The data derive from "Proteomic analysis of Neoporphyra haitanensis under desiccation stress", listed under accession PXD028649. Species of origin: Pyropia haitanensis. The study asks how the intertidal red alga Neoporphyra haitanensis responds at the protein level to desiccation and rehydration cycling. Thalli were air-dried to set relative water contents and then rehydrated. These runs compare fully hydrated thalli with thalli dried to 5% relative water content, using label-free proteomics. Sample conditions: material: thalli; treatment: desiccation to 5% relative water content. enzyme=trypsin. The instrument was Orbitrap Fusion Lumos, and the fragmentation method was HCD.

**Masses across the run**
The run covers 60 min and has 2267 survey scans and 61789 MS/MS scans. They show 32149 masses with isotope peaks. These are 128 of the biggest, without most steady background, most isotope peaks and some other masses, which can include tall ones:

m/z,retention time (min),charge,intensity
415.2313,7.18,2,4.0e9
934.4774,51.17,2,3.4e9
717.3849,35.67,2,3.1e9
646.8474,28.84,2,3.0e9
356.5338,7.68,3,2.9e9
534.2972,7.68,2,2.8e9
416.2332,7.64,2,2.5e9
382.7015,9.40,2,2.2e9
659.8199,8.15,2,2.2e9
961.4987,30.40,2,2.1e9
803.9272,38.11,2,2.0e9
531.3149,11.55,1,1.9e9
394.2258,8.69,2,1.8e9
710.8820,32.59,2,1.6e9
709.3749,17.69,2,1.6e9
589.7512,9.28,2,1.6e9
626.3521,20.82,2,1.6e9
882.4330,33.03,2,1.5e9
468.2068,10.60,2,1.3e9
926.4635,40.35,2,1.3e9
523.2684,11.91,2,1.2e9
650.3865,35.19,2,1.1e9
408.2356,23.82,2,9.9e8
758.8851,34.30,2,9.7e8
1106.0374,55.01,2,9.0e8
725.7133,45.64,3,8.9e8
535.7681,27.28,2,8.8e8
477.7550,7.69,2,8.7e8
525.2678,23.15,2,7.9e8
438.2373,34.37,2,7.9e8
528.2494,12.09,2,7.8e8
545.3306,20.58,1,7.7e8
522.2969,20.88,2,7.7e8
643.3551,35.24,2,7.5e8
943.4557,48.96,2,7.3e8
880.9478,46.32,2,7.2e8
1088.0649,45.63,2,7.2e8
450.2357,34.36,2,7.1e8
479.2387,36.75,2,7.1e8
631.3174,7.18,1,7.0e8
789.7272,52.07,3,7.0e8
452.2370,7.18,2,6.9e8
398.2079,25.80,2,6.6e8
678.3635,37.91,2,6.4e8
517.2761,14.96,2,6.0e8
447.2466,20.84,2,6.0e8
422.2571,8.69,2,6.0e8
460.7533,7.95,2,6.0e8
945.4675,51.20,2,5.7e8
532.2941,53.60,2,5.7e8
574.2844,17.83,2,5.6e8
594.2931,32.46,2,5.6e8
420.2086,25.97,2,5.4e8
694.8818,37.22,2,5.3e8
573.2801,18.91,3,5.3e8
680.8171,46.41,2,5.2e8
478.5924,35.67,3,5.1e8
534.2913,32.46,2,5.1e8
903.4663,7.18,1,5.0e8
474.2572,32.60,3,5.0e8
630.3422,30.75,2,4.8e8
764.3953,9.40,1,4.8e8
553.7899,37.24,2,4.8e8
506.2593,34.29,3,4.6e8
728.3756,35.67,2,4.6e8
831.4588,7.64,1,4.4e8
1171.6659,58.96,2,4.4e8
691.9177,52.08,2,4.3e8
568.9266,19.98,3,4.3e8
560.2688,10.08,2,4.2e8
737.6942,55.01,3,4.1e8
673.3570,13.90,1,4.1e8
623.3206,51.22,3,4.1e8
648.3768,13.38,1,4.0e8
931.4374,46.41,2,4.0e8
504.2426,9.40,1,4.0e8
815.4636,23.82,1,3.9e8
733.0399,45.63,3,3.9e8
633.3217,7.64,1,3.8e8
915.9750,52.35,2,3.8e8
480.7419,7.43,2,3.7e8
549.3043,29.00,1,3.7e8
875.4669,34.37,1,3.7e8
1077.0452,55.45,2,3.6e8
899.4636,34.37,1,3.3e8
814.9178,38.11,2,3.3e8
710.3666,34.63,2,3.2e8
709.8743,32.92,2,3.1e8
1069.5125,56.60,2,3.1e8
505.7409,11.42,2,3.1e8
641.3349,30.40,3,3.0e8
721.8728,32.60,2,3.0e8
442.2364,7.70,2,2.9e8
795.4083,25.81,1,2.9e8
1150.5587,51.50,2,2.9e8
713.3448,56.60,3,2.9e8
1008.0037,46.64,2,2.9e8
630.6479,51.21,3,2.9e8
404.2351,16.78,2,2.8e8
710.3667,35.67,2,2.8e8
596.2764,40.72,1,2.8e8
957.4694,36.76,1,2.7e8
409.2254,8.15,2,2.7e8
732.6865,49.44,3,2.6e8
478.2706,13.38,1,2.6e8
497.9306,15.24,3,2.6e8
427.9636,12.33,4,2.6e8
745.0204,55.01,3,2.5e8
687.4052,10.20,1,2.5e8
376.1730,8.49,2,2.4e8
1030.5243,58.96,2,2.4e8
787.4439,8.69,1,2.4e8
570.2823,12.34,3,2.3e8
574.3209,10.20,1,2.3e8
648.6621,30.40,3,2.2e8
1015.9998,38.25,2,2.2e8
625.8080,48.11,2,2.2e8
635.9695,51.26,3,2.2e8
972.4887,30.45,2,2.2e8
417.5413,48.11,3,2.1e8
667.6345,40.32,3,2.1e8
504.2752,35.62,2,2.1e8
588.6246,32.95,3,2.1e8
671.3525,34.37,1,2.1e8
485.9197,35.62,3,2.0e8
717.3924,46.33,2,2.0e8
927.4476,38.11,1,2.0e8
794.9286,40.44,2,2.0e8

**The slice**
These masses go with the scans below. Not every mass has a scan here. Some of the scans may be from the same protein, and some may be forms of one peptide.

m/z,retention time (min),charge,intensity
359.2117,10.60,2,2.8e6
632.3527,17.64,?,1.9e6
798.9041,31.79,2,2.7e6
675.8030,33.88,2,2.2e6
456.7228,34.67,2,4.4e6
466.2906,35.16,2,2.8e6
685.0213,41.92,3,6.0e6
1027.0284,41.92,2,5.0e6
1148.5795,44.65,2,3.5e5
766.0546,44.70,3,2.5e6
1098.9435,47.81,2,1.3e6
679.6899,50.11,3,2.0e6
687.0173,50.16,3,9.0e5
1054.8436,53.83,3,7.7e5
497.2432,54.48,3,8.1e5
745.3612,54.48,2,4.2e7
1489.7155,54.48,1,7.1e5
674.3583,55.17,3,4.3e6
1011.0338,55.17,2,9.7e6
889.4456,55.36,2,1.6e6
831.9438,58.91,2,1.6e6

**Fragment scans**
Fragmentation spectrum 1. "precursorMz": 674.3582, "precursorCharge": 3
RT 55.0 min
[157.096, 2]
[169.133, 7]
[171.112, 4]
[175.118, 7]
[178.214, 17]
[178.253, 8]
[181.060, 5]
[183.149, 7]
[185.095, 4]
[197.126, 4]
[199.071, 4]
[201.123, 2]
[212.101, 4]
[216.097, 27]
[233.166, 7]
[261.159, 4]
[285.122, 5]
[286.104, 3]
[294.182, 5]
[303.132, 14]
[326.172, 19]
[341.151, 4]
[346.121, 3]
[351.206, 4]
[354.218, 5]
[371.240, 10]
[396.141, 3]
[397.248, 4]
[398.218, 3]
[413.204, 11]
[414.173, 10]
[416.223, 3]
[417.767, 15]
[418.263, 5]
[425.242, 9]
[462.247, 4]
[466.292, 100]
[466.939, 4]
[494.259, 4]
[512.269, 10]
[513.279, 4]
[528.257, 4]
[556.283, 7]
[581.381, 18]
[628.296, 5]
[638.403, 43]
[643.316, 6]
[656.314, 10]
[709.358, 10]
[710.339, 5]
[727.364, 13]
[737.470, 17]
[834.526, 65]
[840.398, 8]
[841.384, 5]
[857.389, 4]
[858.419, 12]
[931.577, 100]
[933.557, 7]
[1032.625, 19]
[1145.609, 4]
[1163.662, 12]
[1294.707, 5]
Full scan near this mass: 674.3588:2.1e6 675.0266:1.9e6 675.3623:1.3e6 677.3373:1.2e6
Best candidate: SQSPIDVMMTPPVGPLPVR
Posterior probability: 99%
Source protein: Carbonic anhydrase (A0A075WUA8, Pyropia haitanensis)
Interpreted peaks: 175.118 is y1, 185.095 is internal SP, 199.071 is b2-NH3, 216.097 is b2, 285.122 is b3-H2O, 286.104 is b3-NH3, 294.182 is internal PPV, 303.132 is b3, 326.172 is internal PID, 351.206 is internal PPVG, 354.218 is y3-NH3, 371.240 is y3, 413.204 is internal SPID, 417.767 is y8++, 425.242 is internal PIDV, 466.292 is y9++, 556.283 is internal PIDVM, 581.381 is y5, 628.296 is b6, 638.403 is y6, 709.358 is b7-H2O, 710.339 is b7-NH3, 727.364 is b7, 737.470 is y7, 834.526 is y8, 840.398 is b8-H2O, 841.384 is b8-NH3, 858.419 is b8, 931.577 is y9, 1032.625 is y10, 1163.662 is y11, 1294.707 is y12

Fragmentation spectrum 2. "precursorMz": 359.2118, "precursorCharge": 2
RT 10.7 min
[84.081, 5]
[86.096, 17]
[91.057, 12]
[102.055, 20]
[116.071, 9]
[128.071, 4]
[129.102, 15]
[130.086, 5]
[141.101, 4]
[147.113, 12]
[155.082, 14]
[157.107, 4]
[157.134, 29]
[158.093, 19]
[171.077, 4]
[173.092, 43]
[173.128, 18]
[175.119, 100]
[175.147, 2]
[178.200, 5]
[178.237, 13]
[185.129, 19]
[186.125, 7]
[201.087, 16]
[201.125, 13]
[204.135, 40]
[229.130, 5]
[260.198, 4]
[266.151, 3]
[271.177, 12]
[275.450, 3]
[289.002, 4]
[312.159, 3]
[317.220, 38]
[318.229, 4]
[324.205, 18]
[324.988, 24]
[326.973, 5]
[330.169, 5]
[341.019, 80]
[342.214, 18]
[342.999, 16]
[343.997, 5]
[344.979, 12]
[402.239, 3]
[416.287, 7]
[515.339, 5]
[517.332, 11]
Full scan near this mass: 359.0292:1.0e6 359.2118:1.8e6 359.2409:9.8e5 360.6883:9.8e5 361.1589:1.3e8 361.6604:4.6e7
Best candidate: AETVLGK
Posterior probability: 98%
Source protein: Uncharacterized protein (I4F81_011536, A0ACC3CFV5, Pyropia yezoensis)
Interpreted peaks: 84.081 is immonium K-NH3, 86.096 is immonium L/I, 102.055 is immonium E, 129.102 is y1-H2O, 130.086 is y1-NH3, 147.113 is y1, 173.092 is a2, 186.125 is y2-H2O, 201.087 is b2, 204.135 is y2, 317.220 is y3, 330.169 is internal ETV, 416.287 is y4, 517.332 is y5

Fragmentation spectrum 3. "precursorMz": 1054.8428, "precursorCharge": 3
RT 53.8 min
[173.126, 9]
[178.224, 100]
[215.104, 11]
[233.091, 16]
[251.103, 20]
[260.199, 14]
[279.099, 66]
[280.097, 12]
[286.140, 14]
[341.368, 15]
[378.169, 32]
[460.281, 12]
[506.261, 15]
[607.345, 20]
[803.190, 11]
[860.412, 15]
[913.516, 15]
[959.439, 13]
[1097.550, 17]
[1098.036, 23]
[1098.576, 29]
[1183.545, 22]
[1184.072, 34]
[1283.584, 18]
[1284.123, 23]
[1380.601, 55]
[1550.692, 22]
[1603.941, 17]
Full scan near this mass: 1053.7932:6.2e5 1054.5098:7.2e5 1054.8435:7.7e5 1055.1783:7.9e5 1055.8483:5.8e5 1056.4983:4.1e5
Best candidate: YDVAFSIGDGLRPGSIYDANDEAQFAELK with an M+1 precursor
Posterior probability: 60%
Other candidates: YDVAFSIGDGLRPGSIYDAN(deam)DEAQFAELK (prob. 20%); YDVAFSIGDGLRPGSIYDANDEAQ(deam)FAELK (prob. 5%)
The 1 Da shift has two readings: isotope or deamidation.
Source protein: Uncharacterized protein (I4F81_005038, A0ACC3BX01, Pyropia yezoensis)
Interpreted peaks, taking the likeliest candidate: 251.103 is a2, 260.199 is y2, 279.099 is b2, 286.140 is internal DVA, 378.169 is b3, 460.281 is y4, 607.345 is y5, 1097.550 is y20++

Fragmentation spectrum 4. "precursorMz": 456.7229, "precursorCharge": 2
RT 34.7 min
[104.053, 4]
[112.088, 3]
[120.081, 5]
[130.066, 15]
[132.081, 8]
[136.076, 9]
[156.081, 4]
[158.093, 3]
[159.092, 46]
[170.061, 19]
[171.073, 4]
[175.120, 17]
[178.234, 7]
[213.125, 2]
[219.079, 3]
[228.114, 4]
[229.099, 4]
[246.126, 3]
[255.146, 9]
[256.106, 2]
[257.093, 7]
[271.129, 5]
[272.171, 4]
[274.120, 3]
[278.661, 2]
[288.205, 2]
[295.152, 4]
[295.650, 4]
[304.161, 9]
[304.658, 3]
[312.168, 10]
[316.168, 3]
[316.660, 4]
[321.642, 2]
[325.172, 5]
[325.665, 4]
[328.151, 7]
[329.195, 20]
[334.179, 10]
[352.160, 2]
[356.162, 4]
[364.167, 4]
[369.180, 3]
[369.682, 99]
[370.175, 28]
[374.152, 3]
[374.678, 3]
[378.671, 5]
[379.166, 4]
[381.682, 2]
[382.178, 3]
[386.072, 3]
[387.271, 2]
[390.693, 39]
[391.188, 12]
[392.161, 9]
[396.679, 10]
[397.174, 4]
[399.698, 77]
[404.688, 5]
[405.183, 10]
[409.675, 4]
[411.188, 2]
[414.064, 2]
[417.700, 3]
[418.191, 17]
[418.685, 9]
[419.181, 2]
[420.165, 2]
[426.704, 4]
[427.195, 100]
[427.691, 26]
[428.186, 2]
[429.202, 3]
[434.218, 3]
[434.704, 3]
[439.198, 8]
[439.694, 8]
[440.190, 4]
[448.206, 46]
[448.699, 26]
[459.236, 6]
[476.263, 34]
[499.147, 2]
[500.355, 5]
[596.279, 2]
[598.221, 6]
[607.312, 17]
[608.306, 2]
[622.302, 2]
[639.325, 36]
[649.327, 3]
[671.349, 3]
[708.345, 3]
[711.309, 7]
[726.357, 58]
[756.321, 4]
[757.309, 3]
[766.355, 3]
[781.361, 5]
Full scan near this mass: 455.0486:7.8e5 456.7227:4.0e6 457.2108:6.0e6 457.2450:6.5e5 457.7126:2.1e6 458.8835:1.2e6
Best candidate: WSYFGPR
Posterior probability: 99%
Source protein: Carbonic anhydrase (A0A075WUA8, Pyropia haitanensis)
Interpreted peaks: 112.088 is immonium R-NH3, 120.081 is immonium F, 136.076 is immonium Y, 158.093 is y1-NH3, 159.092 is immonium W, 175.120 is y1, 246.126 is a2, 255.146 is y2-NH3, 256.106 is b2-H2O, 272.171 is y2, 274.120 is b2, 312.168 is y3-NH3, 329.195 is y3, 448.206 is precursor-NH3++, 459.236 is y4-NH3, 476.263 is y4, 622.302 is y5-NH3, 639.325 is y5, 708.345 is y6-H2O, 726.357 is y6

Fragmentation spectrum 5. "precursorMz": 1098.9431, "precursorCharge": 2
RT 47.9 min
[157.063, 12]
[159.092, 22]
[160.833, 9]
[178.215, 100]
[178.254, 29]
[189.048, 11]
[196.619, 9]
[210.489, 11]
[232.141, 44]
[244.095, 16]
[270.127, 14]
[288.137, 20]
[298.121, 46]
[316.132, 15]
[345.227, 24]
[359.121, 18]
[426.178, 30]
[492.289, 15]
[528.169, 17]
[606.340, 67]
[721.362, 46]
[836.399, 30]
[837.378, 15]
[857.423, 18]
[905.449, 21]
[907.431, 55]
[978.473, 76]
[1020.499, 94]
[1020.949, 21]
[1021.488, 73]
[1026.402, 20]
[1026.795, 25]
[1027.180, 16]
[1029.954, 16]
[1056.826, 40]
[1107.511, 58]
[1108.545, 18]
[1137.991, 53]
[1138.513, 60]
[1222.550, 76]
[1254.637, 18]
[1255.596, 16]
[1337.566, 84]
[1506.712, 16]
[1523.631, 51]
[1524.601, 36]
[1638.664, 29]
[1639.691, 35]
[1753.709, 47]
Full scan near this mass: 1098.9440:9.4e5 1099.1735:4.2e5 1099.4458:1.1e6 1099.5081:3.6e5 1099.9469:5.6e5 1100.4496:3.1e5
Best candidate: EWQDDWDDEAADDNFIGR
Posterior probability: 99%
Source protein: Uncharacterized protein (I4F81_009772, A0ACC3CAY9, Pyropia yezoensis)
Interpreted peaks: 159.092 is immonium W, 232.141 is y2, 244.095 is internal QD, 288.137 is a2, 298.121 is b2-H2O, 316.132 is b2, 345.227 is y3, 359.121 is internal QDD, 426.178 is b3-H2O, 492.289 is y4, 606.340 is y5, 721.362 is y6, 836.399 is y7, 907.431 is y8, 978.473 is y9, 1107.511 is y10, 1222.550 is y11, 1337.566 is y12, 1523.631 is y13, 1638.664 is y14, 1753.709 is y15

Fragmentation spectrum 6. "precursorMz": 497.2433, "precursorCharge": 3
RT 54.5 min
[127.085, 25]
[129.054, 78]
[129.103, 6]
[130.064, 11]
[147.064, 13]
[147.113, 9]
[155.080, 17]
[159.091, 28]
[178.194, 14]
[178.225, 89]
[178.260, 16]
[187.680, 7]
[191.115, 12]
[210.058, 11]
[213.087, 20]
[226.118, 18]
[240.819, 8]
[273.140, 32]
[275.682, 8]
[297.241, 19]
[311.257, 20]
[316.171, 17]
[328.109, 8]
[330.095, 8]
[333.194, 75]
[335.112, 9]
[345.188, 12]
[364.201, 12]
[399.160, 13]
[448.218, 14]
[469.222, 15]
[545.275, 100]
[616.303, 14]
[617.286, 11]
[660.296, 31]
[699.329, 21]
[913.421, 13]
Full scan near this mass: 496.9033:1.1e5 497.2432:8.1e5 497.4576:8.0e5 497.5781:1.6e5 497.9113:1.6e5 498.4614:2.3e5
Best candidate: GPAFWGTLDPDWK
Posterior probability: 99%
Source protein: Carbonic anhydrase (A0A075WUA8, Pyropia haitanensis)
Interpreted peaks: 127.085 is a2, 129.103 is y1-H2O, 147.113 is y1, 155.080 is b2, 159.091 is immonium W, 213.087 is internal DP, 226.118 is b3, 273.140 is y4++, 316.171 is y2-NH3, 333.194 is y2, 448.218 is y3, 545.275 is y4, 660.296 is y5, 699.329 is b7-H2O

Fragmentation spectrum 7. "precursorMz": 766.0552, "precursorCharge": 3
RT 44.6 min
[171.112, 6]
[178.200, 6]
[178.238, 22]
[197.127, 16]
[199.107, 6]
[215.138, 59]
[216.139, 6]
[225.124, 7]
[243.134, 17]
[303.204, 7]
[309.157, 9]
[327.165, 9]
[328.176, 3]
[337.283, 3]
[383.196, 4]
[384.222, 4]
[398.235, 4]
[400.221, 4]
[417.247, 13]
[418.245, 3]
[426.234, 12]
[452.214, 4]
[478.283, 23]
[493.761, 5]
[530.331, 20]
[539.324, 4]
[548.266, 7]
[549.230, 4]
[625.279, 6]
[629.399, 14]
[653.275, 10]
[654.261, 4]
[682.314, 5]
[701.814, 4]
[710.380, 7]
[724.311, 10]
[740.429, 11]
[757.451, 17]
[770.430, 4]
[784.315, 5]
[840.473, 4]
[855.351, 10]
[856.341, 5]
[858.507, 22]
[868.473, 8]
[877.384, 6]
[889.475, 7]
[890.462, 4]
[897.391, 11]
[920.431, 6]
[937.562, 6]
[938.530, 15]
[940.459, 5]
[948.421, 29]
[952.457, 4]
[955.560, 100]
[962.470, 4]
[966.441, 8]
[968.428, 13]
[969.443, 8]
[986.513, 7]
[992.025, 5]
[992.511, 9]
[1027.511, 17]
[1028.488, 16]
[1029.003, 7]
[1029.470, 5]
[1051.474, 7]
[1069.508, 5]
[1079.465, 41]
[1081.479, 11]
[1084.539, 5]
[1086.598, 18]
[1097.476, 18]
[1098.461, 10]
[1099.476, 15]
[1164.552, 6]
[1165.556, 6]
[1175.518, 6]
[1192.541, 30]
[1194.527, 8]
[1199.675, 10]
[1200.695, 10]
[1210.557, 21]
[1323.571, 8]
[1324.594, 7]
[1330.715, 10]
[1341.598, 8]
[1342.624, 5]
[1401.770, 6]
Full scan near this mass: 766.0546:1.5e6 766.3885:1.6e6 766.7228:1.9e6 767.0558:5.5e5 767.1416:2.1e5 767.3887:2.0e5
Best candidate: ELASQNDHAMLMPTQVLNGVK
Posterior probability: 99%
Source protein: Carbonic anhydrase (A0A075WUA8, Pyropia haitanensis)
Interpreted peaks: 171.112 is internal PT-CO, 199.107 is internal PT, 215.138 is a2, 225.124 is b2-H2O, 243.134 is b2, 303.204 is y3, 309.157 is internal PTQ-H2O, 327.165 is internal PTQ, 383.196 is b4-H2O, 400.221 is y4-NH3, 417.247 is y4, 426.234 is internal PTQV, 478.283 is y9++, 530.331 is y5, 549.230 is b10++, 629.399 is y6, 740.429 is y7-NH3, 757.451 is y7, 858.507 is y8, 877.384 is b8-H2O, 937.562 is y9-H2O, 938.530 is y9-NH3, 940.459 is b17++, 948.421 is b9-H2O, 955.560 is y9, 966.441 is b9, 1027.511 is y19++, 1079.465 is b10-H2O, 1086.598 is y10, 1097.476 is b10, 1192.541 is b11-H2O, 1199.675 is y11, 1210.557 is b11, 1323.571 is b12-H2O, 1330.715 is y12, 1341.598 is b12, 1401.770 is y13

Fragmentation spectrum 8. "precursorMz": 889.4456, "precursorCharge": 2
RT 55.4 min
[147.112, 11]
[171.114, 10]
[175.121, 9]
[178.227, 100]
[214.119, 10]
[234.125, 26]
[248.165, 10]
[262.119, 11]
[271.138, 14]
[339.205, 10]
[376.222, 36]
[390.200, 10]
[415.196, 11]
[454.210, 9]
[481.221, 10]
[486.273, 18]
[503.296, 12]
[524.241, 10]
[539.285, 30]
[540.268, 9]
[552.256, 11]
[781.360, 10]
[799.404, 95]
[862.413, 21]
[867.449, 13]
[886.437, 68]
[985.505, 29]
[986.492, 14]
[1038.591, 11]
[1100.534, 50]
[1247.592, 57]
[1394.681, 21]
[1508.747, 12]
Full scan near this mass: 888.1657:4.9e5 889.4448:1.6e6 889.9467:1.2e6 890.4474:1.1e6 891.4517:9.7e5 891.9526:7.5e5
Best candidate: LGVNFFDVSPYYGATK
Posterior probability: 99%
Source protein: Uncharacterized protein (I4F81_011536, A0ACC3CFV5, Pyropia yezoensis)
Interpreted peaks: 147.112 is y1, 171.114 is b2, 214.119 is internal VN, 234.125 is internal NF-CO, 248.165 is y2, 262.119 is internal NF, 376.222 is y4, 539.285 is y5, 799.404 is y7, 886.437 is y8, 985.505 is y9, 1100.534 is y10, 1247.592 is y11, 1394.681 is y12

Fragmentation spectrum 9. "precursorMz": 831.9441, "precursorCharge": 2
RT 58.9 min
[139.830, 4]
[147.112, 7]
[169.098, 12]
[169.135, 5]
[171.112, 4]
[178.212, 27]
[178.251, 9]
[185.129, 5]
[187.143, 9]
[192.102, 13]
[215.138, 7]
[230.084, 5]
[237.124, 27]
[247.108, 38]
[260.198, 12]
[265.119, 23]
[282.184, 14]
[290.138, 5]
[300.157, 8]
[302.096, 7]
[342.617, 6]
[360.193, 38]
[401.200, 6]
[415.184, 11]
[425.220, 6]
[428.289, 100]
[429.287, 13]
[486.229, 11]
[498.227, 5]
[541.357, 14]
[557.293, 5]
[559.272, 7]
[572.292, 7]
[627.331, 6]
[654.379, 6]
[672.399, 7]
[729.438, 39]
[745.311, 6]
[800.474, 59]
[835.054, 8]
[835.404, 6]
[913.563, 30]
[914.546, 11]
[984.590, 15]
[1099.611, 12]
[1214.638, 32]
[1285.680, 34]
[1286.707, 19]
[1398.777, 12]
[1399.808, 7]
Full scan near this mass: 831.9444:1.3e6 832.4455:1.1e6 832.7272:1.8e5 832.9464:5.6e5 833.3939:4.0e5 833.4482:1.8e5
Best candidate: YTLADDALAGMLPALK
Posterior probability: 99%
Source protein: Uncharacterized protein (I4F81_011536, A0ACC3CFV5, Pyropia yezoensis)
Interpreted peaks: 147.112 is y1, 169.098 is internal PA, 185.129 is internal LA, 187.143 is internal TL-CO, 215.138 is internal TL, 237.124 is a2, 247.108 is b2-H2O, 260.198 is y2, 265.119 is b2, 282.184 is internal LPA, 300.157 is internal LAD, 360.193 is b3-H2O, 401.200 is internal TLAD, 415.184 is internal LADD, 428.289 is y4, 672.399 is y6, 729.438 is y7, 800.474 is y8, 913.563 is y9, 984.590 is y10, 1099.611 is y11, 1214.638 is y12, 1285.680 is y13, 1398.777 is y14

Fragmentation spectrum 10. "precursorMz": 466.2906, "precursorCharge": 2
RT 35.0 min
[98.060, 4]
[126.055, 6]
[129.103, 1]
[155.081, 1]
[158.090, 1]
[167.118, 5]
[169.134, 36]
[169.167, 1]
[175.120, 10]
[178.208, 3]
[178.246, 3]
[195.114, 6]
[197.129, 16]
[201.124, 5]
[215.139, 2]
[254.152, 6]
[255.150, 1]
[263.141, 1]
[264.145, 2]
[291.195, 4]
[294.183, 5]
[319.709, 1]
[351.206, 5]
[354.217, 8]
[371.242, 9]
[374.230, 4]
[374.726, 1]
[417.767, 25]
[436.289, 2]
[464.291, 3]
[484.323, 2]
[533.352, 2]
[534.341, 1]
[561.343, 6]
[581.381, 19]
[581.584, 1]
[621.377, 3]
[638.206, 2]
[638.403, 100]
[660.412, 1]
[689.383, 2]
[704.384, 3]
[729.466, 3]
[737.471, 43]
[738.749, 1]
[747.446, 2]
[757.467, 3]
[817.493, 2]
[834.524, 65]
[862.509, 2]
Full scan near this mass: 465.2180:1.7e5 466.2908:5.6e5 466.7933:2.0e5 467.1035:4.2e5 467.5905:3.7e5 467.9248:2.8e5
Compared with scan 1, this peptide measures about 1089.49 Da lighter. The peaks in common include that scan's y1, y3, y5, y6, y7, y8 and y8++.
Best candidate: PPVGPLPVR
Posterior probability: 99%
Source protein: Carbonic anhydrase (A0A075WUA8, Pyropia haitanensis)
Interpreted peaks: 155.081 is internal GP, 158.090 is y1-NH3, 167.118 is a2, 169.134 is internal PV-CO, 175.120 is y1, 195.114 is b2, 197.129 is internal PV, 254.152 is internal PVG, 291.195 is y5++, 294.183 is b3, 319.709 is y6++, 351.206 is b4, 354.217 is y3-NH3, 371.242 is y3, 417.767 is y8++, 464.291 is internal PVGPL, 484.323 is y4, 533.352 is a6, 561.343 is b6, 581.381 is y5, 621.377 is y6-NH3, 638.403 is y6, 729.466 is a8, 737.471 is y7, 757.467 is b8, 817.493 is y8-NH3, 834.524 is y8

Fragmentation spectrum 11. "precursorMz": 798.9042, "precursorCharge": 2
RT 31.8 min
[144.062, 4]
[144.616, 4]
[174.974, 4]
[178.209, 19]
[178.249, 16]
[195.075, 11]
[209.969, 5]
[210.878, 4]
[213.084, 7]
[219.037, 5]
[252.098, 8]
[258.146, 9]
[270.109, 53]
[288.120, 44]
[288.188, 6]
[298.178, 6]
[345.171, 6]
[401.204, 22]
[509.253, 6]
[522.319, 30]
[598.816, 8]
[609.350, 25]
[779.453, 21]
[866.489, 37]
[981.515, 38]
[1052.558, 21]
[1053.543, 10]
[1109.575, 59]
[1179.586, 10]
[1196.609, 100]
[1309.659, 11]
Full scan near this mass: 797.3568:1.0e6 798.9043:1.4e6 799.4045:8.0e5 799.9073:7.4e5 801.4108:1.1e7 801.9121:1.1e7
Best candidate: (ac)-TSGLSGADSGLSPHLR
Posterior probability: 99%
Source protein: Uncharacterized protein (I4F81_011536, A0ACC3CFV5, Pyropia yezoensis)
Interpreted peaks: 213.084 is b2-H2O, 258.146 is internal SGL, 270.109 is b3-H2O, 288.120 is b3, 298.178 is internal LSP, 401.204 is b4, 522.319 is y4, 598.816 is y12++, 609.350 is y5, 779.453 is y7, 866.489 is y8, 981.515 is y9, 1052.558 is y10, 1109.575 is y11, 1179.586 is y12-NH3, 1196.609 is y12

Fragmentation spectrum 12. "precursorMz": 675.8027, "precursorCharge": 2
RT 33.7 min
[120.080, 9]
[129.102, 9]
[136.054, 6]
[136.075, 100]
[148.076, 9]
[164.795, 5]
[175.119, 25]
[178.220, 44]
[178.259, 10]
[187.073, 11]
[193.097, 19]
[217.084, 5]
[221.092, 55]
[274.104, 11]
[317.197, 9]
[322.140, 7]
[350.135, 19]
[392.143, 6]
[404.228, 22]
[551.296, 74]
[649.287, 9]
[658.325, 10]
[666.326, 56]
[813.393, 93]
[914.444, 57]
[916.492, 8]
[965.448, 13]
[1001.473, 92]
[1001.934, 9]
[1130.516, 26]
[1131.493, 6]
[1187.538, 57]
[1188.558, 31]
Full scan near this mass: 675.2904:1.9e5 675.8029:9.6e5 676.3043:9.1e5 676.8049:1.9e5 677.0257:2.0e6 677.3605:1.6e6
Best candidate: YGESTFDFSAAR
Posterior probability: 99%
Source protein: Uncharacterized protein (I4F81_011536, A0ACC3CFV5, Pyropia yezoensis)
Interpreted peaks: 120.080 is immonium F, 136.075 is immonium Y, 175.119 is y1, 187.073 is internal GE, 193.097 is a2, 217.084 is internal ES, 221.092 is b2, 274.104 is internal GES, 317.197 is y3, 322.140 is a3, 350.135 is b3, 404.228 is y4, 551.296 is y5, 649.287 is y6-NH3, 666.326 is y6, 813.393 is y7, 914.444 is y8, 1001.473 is y9, 1130.516 is y10, 1187.538 is y11

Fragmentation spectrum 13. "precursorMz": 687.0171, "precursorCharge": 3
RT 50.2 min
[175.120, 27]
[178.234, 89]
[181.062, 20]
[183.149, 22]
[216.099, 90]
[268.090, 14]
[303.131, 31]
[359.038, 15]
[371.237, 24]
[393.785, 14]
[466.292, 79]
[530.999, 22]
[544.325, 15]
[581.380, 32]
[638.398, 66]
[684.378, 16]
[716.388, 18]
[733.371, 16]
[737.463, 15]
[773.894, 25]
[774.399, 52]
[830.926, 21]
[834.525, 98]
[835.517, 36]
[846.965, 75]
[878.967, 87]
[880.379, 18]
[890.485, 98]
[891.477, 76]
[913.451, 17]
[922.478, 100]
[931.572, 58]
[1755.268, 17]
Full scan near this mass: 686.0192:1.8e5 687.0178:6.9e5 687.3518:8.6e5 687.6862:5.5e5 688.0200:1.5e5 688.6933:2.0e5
Against scan 1, the neutral mass is about 37.98 Da heavier. Shared peaks include scan 1's y1, y3, y5, y6, y7, y8, y9 and y9++.
Best candidate: SQSPIDVMM(ox)TPPVGPLPVR with a sodium ion in place of a proton (+21.982 Da) (unlocalised)
Posterior probability: 65%
Other candidates: SQSPIDVM(ox)MTPPVGPLPVR and a sodium ion in place of a proton (+21.982 Da), position not fixed by the fragments (prob. 25%)
The doubt is over which residue is modified.
Source protein: Carbonic anhydrase (A0A075WUA8, Pyropia haitanensis)
Interpreted peaks, taking the likeliest candidate: 175.120 is y1, 216.099 is b2, 303.131 is b3, 371.237 is y3, 466.292 is y9++, 581.380 is y5, 638.398 is y6, 737.463 is y7, 773.894 is y14++, 834.525 is y8, 846.965 is y16-CH4SO++, 878.967 is y16++, 880.379 is b8, 922.478 is y17++, 931.572 is y9

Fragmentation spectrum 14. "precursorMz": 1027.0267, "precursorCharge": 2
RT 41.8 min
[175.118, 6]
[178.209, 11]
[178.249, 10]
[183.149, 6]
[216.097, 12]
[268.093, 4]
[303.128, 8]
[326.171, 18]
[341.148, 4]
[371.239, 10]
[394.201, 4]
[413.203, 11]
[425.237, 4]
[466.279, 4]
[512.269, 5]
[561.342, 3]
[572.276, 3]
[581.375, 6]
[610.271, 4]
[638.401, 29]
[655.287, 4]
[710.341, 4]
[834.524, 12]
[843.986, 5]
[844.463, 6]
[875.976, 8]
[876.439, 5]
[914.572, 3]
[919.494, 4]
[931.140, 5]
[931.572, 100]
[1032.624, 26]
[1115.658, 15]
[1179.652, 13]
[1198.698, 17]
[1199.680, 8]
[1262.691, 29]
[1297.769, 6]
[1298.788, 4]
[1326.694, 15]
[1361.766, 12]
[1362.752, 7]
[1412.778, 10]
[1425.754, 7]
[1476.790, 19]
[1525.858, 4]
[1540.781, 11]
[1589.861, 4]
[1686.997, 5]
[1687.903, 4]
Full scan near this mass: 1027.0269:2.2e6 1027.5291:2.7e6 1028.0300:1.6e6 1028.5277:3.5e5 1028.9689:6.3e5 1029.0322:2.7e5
Compared with scan 1, this peptide measures about 31.99 Da heavier. The peaks in common include scan 1's b3, y1, y3, y5, y6, y8, y9 and y10. Shifted by that mass: that scan's y12 to 1326.694.
Best candidate: SQSPIDVM(ox)M(ox)TPPVGPLPVR
Posterior probability: 99%
Source protein: Carbonic anhydrase (A0A075WUA8, Pyropia haitanensis)
Interpreted peaks: 175.118 is y1, 216.097 is b2, 303.128 is b3, 326.171 is internal PID, 371.239 is y3, 413.203 is internal SPID, 425.237 is internal PIDV, 572.276 is internal PIDVM(ox), 581.375 is y5, 638.401 is y6, 710.341 is b7-NH3, 834.524 is y8, 875.976 is y16++, 931.572 is y9, 1032.624 is y10, 1115.658 is y11-CH4SO, 1179.652 is y11, 1262.691 is y12-CH4SO, 1326.694 is y12, 1425.754 is y13, 1476.790 is y14-CH4SO, 1540.781 is y14, 1589.861 is y15-CH4SO

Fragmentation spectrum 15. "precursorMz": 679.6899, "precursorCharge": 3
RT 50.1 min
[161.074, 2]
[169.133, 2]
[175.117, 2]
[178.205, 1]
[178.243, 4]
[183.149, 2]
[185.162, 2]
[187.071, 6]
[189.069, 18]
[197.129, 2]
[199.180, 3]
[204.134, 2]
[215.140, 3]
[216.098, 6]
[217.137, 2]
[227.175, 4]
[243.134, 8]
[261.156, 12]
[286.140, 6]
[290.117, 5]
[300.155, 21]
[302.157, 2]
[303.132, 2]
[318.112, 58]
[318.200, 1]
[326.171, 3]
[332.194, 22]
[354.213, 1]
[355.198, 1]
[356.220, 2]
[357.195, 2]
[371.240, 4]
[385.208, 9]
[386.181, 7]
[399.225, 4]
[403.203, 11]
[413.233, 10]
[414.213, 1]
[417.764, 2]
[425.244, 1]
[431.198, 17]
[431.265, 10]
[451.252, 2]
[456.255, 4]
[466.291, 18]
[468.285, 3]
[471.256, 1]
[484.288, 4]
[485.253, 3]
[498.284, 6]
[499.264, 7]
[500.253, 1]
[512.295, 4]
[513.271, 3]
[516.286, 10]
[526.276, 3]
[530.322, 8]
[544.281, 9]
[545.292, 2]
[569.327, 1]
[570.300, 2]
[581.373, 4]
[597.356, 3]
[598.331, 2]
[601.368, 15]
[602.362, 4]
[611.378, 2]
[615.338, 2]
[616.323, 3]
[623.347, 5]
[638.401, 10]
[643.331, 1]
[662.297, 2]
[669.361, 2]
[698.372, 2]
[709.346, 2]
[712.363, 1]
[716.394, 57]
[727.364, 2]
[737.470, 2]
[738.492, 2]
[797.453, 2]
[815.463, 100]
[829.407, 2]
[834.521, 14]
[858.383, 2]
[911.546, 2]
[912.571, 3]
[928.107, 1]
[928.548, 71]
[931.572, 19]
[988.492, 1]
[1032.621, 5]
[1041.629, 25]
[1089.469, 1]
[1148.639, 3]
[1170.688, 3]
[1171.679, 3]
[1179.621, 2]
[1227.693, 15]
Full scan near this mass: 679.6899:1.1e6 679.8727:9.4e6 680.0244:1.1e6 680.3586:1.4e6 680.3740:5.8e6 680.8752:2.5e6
Against scan 14, this peptide measures about 15.99 Da lighter. The peaks in common include scan 14's b3, y1, y3, y5, y6, y8, y9 and y10.
Best candidate: SQSPIDVMM(ox)TPPVGPLPVR
Posterior probability: 50%
Other candidates: SQSPIDVM(ox)MTPPVGPLPVR (prob. 40%)
The doubt is over which residue is modified.
Source protein: Carbonic anhydrase (A0A075WUA8, Pyropia haitanensis)
Interpreted peaks, taking the likeliest candidate: 175.117 is y1, 216.098 is b2, 303.132 is b3, 354.213 is y3-NH3, 371.240 is y3, 417.764 is y8++, 466.291 is y9++, 513.271 is b5, 581.373 is y5, 638.401 is y6, 709.346 is b7-H2O, 727.364 is b7, 737.470 is y7, 834.521 is y8, 931.572 is y9, 1032.621 is y10, 1089.469 is b10-NH3

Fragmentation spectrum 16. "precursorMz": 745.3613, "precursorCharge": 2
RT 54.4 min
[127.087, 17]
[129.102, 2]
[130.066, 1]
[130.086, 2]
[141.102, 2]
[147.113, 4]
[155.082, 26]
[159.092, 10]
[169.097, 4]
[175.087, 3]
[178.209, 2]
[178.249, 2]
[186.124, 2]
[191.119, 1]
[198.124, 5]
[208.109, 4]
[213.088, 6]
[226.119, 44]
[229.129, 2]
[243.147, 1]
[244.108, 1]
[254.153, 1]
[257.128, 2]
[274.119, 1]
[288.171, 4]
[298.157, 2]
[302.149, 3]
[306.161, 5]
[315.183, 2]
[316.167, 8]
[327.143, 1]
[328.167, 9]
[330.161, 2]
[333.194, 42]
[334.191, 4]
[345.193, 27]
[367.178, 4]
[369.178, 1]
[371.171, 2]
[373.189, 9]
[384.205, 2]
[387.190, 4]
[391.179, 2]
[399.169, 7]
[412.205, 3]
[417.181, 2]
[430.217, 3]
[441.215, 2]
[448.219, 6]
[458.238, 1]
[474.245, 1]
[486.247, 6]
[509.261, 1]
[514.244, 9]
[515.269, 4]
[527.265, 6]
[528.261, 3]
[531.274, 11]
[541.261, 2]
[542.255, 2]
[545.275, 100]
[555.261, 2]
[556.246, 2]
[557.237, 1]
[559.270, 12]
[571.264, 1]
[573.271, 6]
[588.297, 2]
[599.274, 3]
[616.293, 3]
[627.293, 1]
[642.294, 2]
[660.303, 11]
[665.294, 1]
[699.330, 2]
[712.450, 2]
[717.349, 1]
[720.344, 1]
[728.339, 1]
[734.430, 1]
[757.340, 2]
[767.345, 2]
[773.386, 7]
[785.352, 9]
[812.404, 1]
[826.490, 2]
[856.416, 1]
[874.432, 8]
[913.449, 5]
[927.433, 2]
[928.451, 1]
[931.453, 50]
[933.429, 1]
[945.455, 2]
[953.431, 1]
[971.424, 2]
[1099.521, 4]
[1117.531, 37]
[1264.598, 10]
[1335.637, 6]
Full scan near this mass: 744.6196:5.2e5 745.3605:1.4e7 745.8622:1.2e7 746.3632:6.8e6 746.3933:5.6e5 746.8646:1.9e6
Same neutral mass as scan 6, at another charge and at about the same time. Recurring here: that scan's b2, b3, y1, y2, y3, y4 and y5.
Best candidate: GPAFWGTLDPDWK
Posterior probability: 99%
Source protein: Carbonic anhydrase (A0A075WUA8, Pyropia haitanensis)
Interpreted peaks: 127.087 is a2, 129.102 is y1-H2O, 130.086 is y1-NH3, 141.102 is internal PA-CO, 147.113 is y1, 155.082 is b2, 159.092 is immonium W, 169.097 is internal PA, 198.124 is a3, 208.109 is b3-H2O, 213.088 is internal DP, 226.119 is b3, 244.108 is internal WG, 315.183 is y2-H2O, 316.167 is y2-NH3, 333.194 is y2, 345.193 is a4, 373.189 is b4, 387.190 is y6++, 391.179 is internal FWG, 399.169 is internal PDW, 430.217 is y3-H2O, 448.219 is y3, 458.238 is internal WGTL, 527.265 is y4-H2O, 531.274 is a5, 541.261 is b5-H2O, 545.275 is y4, 559.270 is b5, 588.297 is a6, 616.293 is b6, 642.294 is y5-H2O, 660.303 is y5, 699.330 is b7-H2O, 717.349 is b7, 773.386 is y6, 812.404 is b8-H2O, 856.416 is y7-H2O, 874.432 is y7, 913.449 is y8-H2O, 927.433 is b9-H2O, 931.453 is y8, 945.455 is b9, 1099.521 is y9-H2O, 1117.531 is y9, 1264.598 is y10, 1335.637 is y11

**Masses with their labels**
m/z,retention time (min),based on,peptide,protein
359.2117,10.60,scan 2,AETVLGK,Uncharacterized protein (A0ACC3CFV5)
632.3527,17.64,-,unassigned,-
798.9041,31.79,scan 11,(ac)-TSGLSGADSGLSPHLR,Uncharacterized protein (A0ACC3CFV5)
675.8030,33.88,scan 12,YGESTFDFSAAR,Uncharacterized protein (A0ACC3CFV5)
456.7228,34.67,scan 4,WSYFGPR,Carbonic anhydrase (A0A075WUA8)
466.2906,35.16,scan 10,PPVGPLPVR,Carbonic anhydrase (A0A075WUA8)
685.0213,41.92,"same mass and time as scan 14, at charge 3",SQSPIDVM(ox)M(ox)TPPVGPLPVR,Carbonic anhydrase (A0A075WUA8)
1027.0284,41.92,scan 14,SQSPIDVM(ox)M(ox)TPPVGPLPVR,Carbonic anhydrase (A0A075WUA8)
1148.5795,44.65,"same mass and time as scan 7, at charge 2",ELASQNDHAMLMPTQVLNGVK,Carbonic anhydrase (A0A075WUA8)
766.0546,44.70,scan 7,ELASQNDHAMLMPTQVLNGVK,Carbonic anhydrase (A0A075WUA8)
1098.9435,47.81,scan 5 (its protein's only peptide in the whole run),EWQDDWDDEAADDNFIGR,Uncharacterized protein (A0ACC3CAY9) (rests on one peptide)
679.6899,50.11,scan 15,SQSPIDVMM(ox)TPPVGPLPVR (site uncertain),Carbonic anhydrase (A0A075WUA8)
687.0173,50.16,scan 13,SQSPIDVMM(ox)TPPVGPLPVR with a sodium ion in place of a proton (+21.982 Da) (unlocalised) (site uncertain),Carbonic anhydrase (A0A075WUA8)
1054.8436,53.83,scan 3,YDVAFSIGDGLRPGSIYDANDEAQFAELK with an M+1 precursor (uncertain),Uncharacterized protein (A0ACC3BX01)
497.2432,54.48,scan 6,GPAFWGTLDPDWK,Carbonic anhydrase (A0A075WUA8)
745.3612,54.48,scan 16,GPAFWGTLDPDWK,Carbonic anhydrase (A0A075WUA8)
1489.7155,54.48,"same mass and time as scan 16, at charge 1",GPAFWGTLDPDWK,Carbonic anhydrase (A0A075WUA8)
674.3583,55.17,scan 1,SQSPIDVMMTPPVGPLPVR,Carbonic anhydrase (A0A075WUA8)
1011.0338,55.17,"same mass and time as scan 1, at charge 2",SQSPIDVMMTPPVGPLPVR,Carbonic anhydrase (A0A075WUA8)
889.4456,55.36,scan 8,LGVNFFDVSPYYGATK,Uncharacterized protein (A0ACC3CFV5)
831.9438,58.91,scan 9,YTLADDALAGMLPALK,Uncharacterized protein (A0ACC3CFV5)

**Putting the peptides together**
- Scans 1, 4, 6, 7, 10, 13, 14, 15 and 16: 5 peptides of Carbonic anhydrase (A0A075WUA8, Pyropia haitanensis). These scans cover residues 42-61 and 68-107 of its 287 residues.
- Scans 2, 8, 9, 11 and 12: 5 peptides of Uncharacterized protein (I4F81_011536, A0ACC3CFV5, Pyropia yezoensis). These scans cover residues 2-17, 59-81, 100-111 and 195-210 of its 328 residues.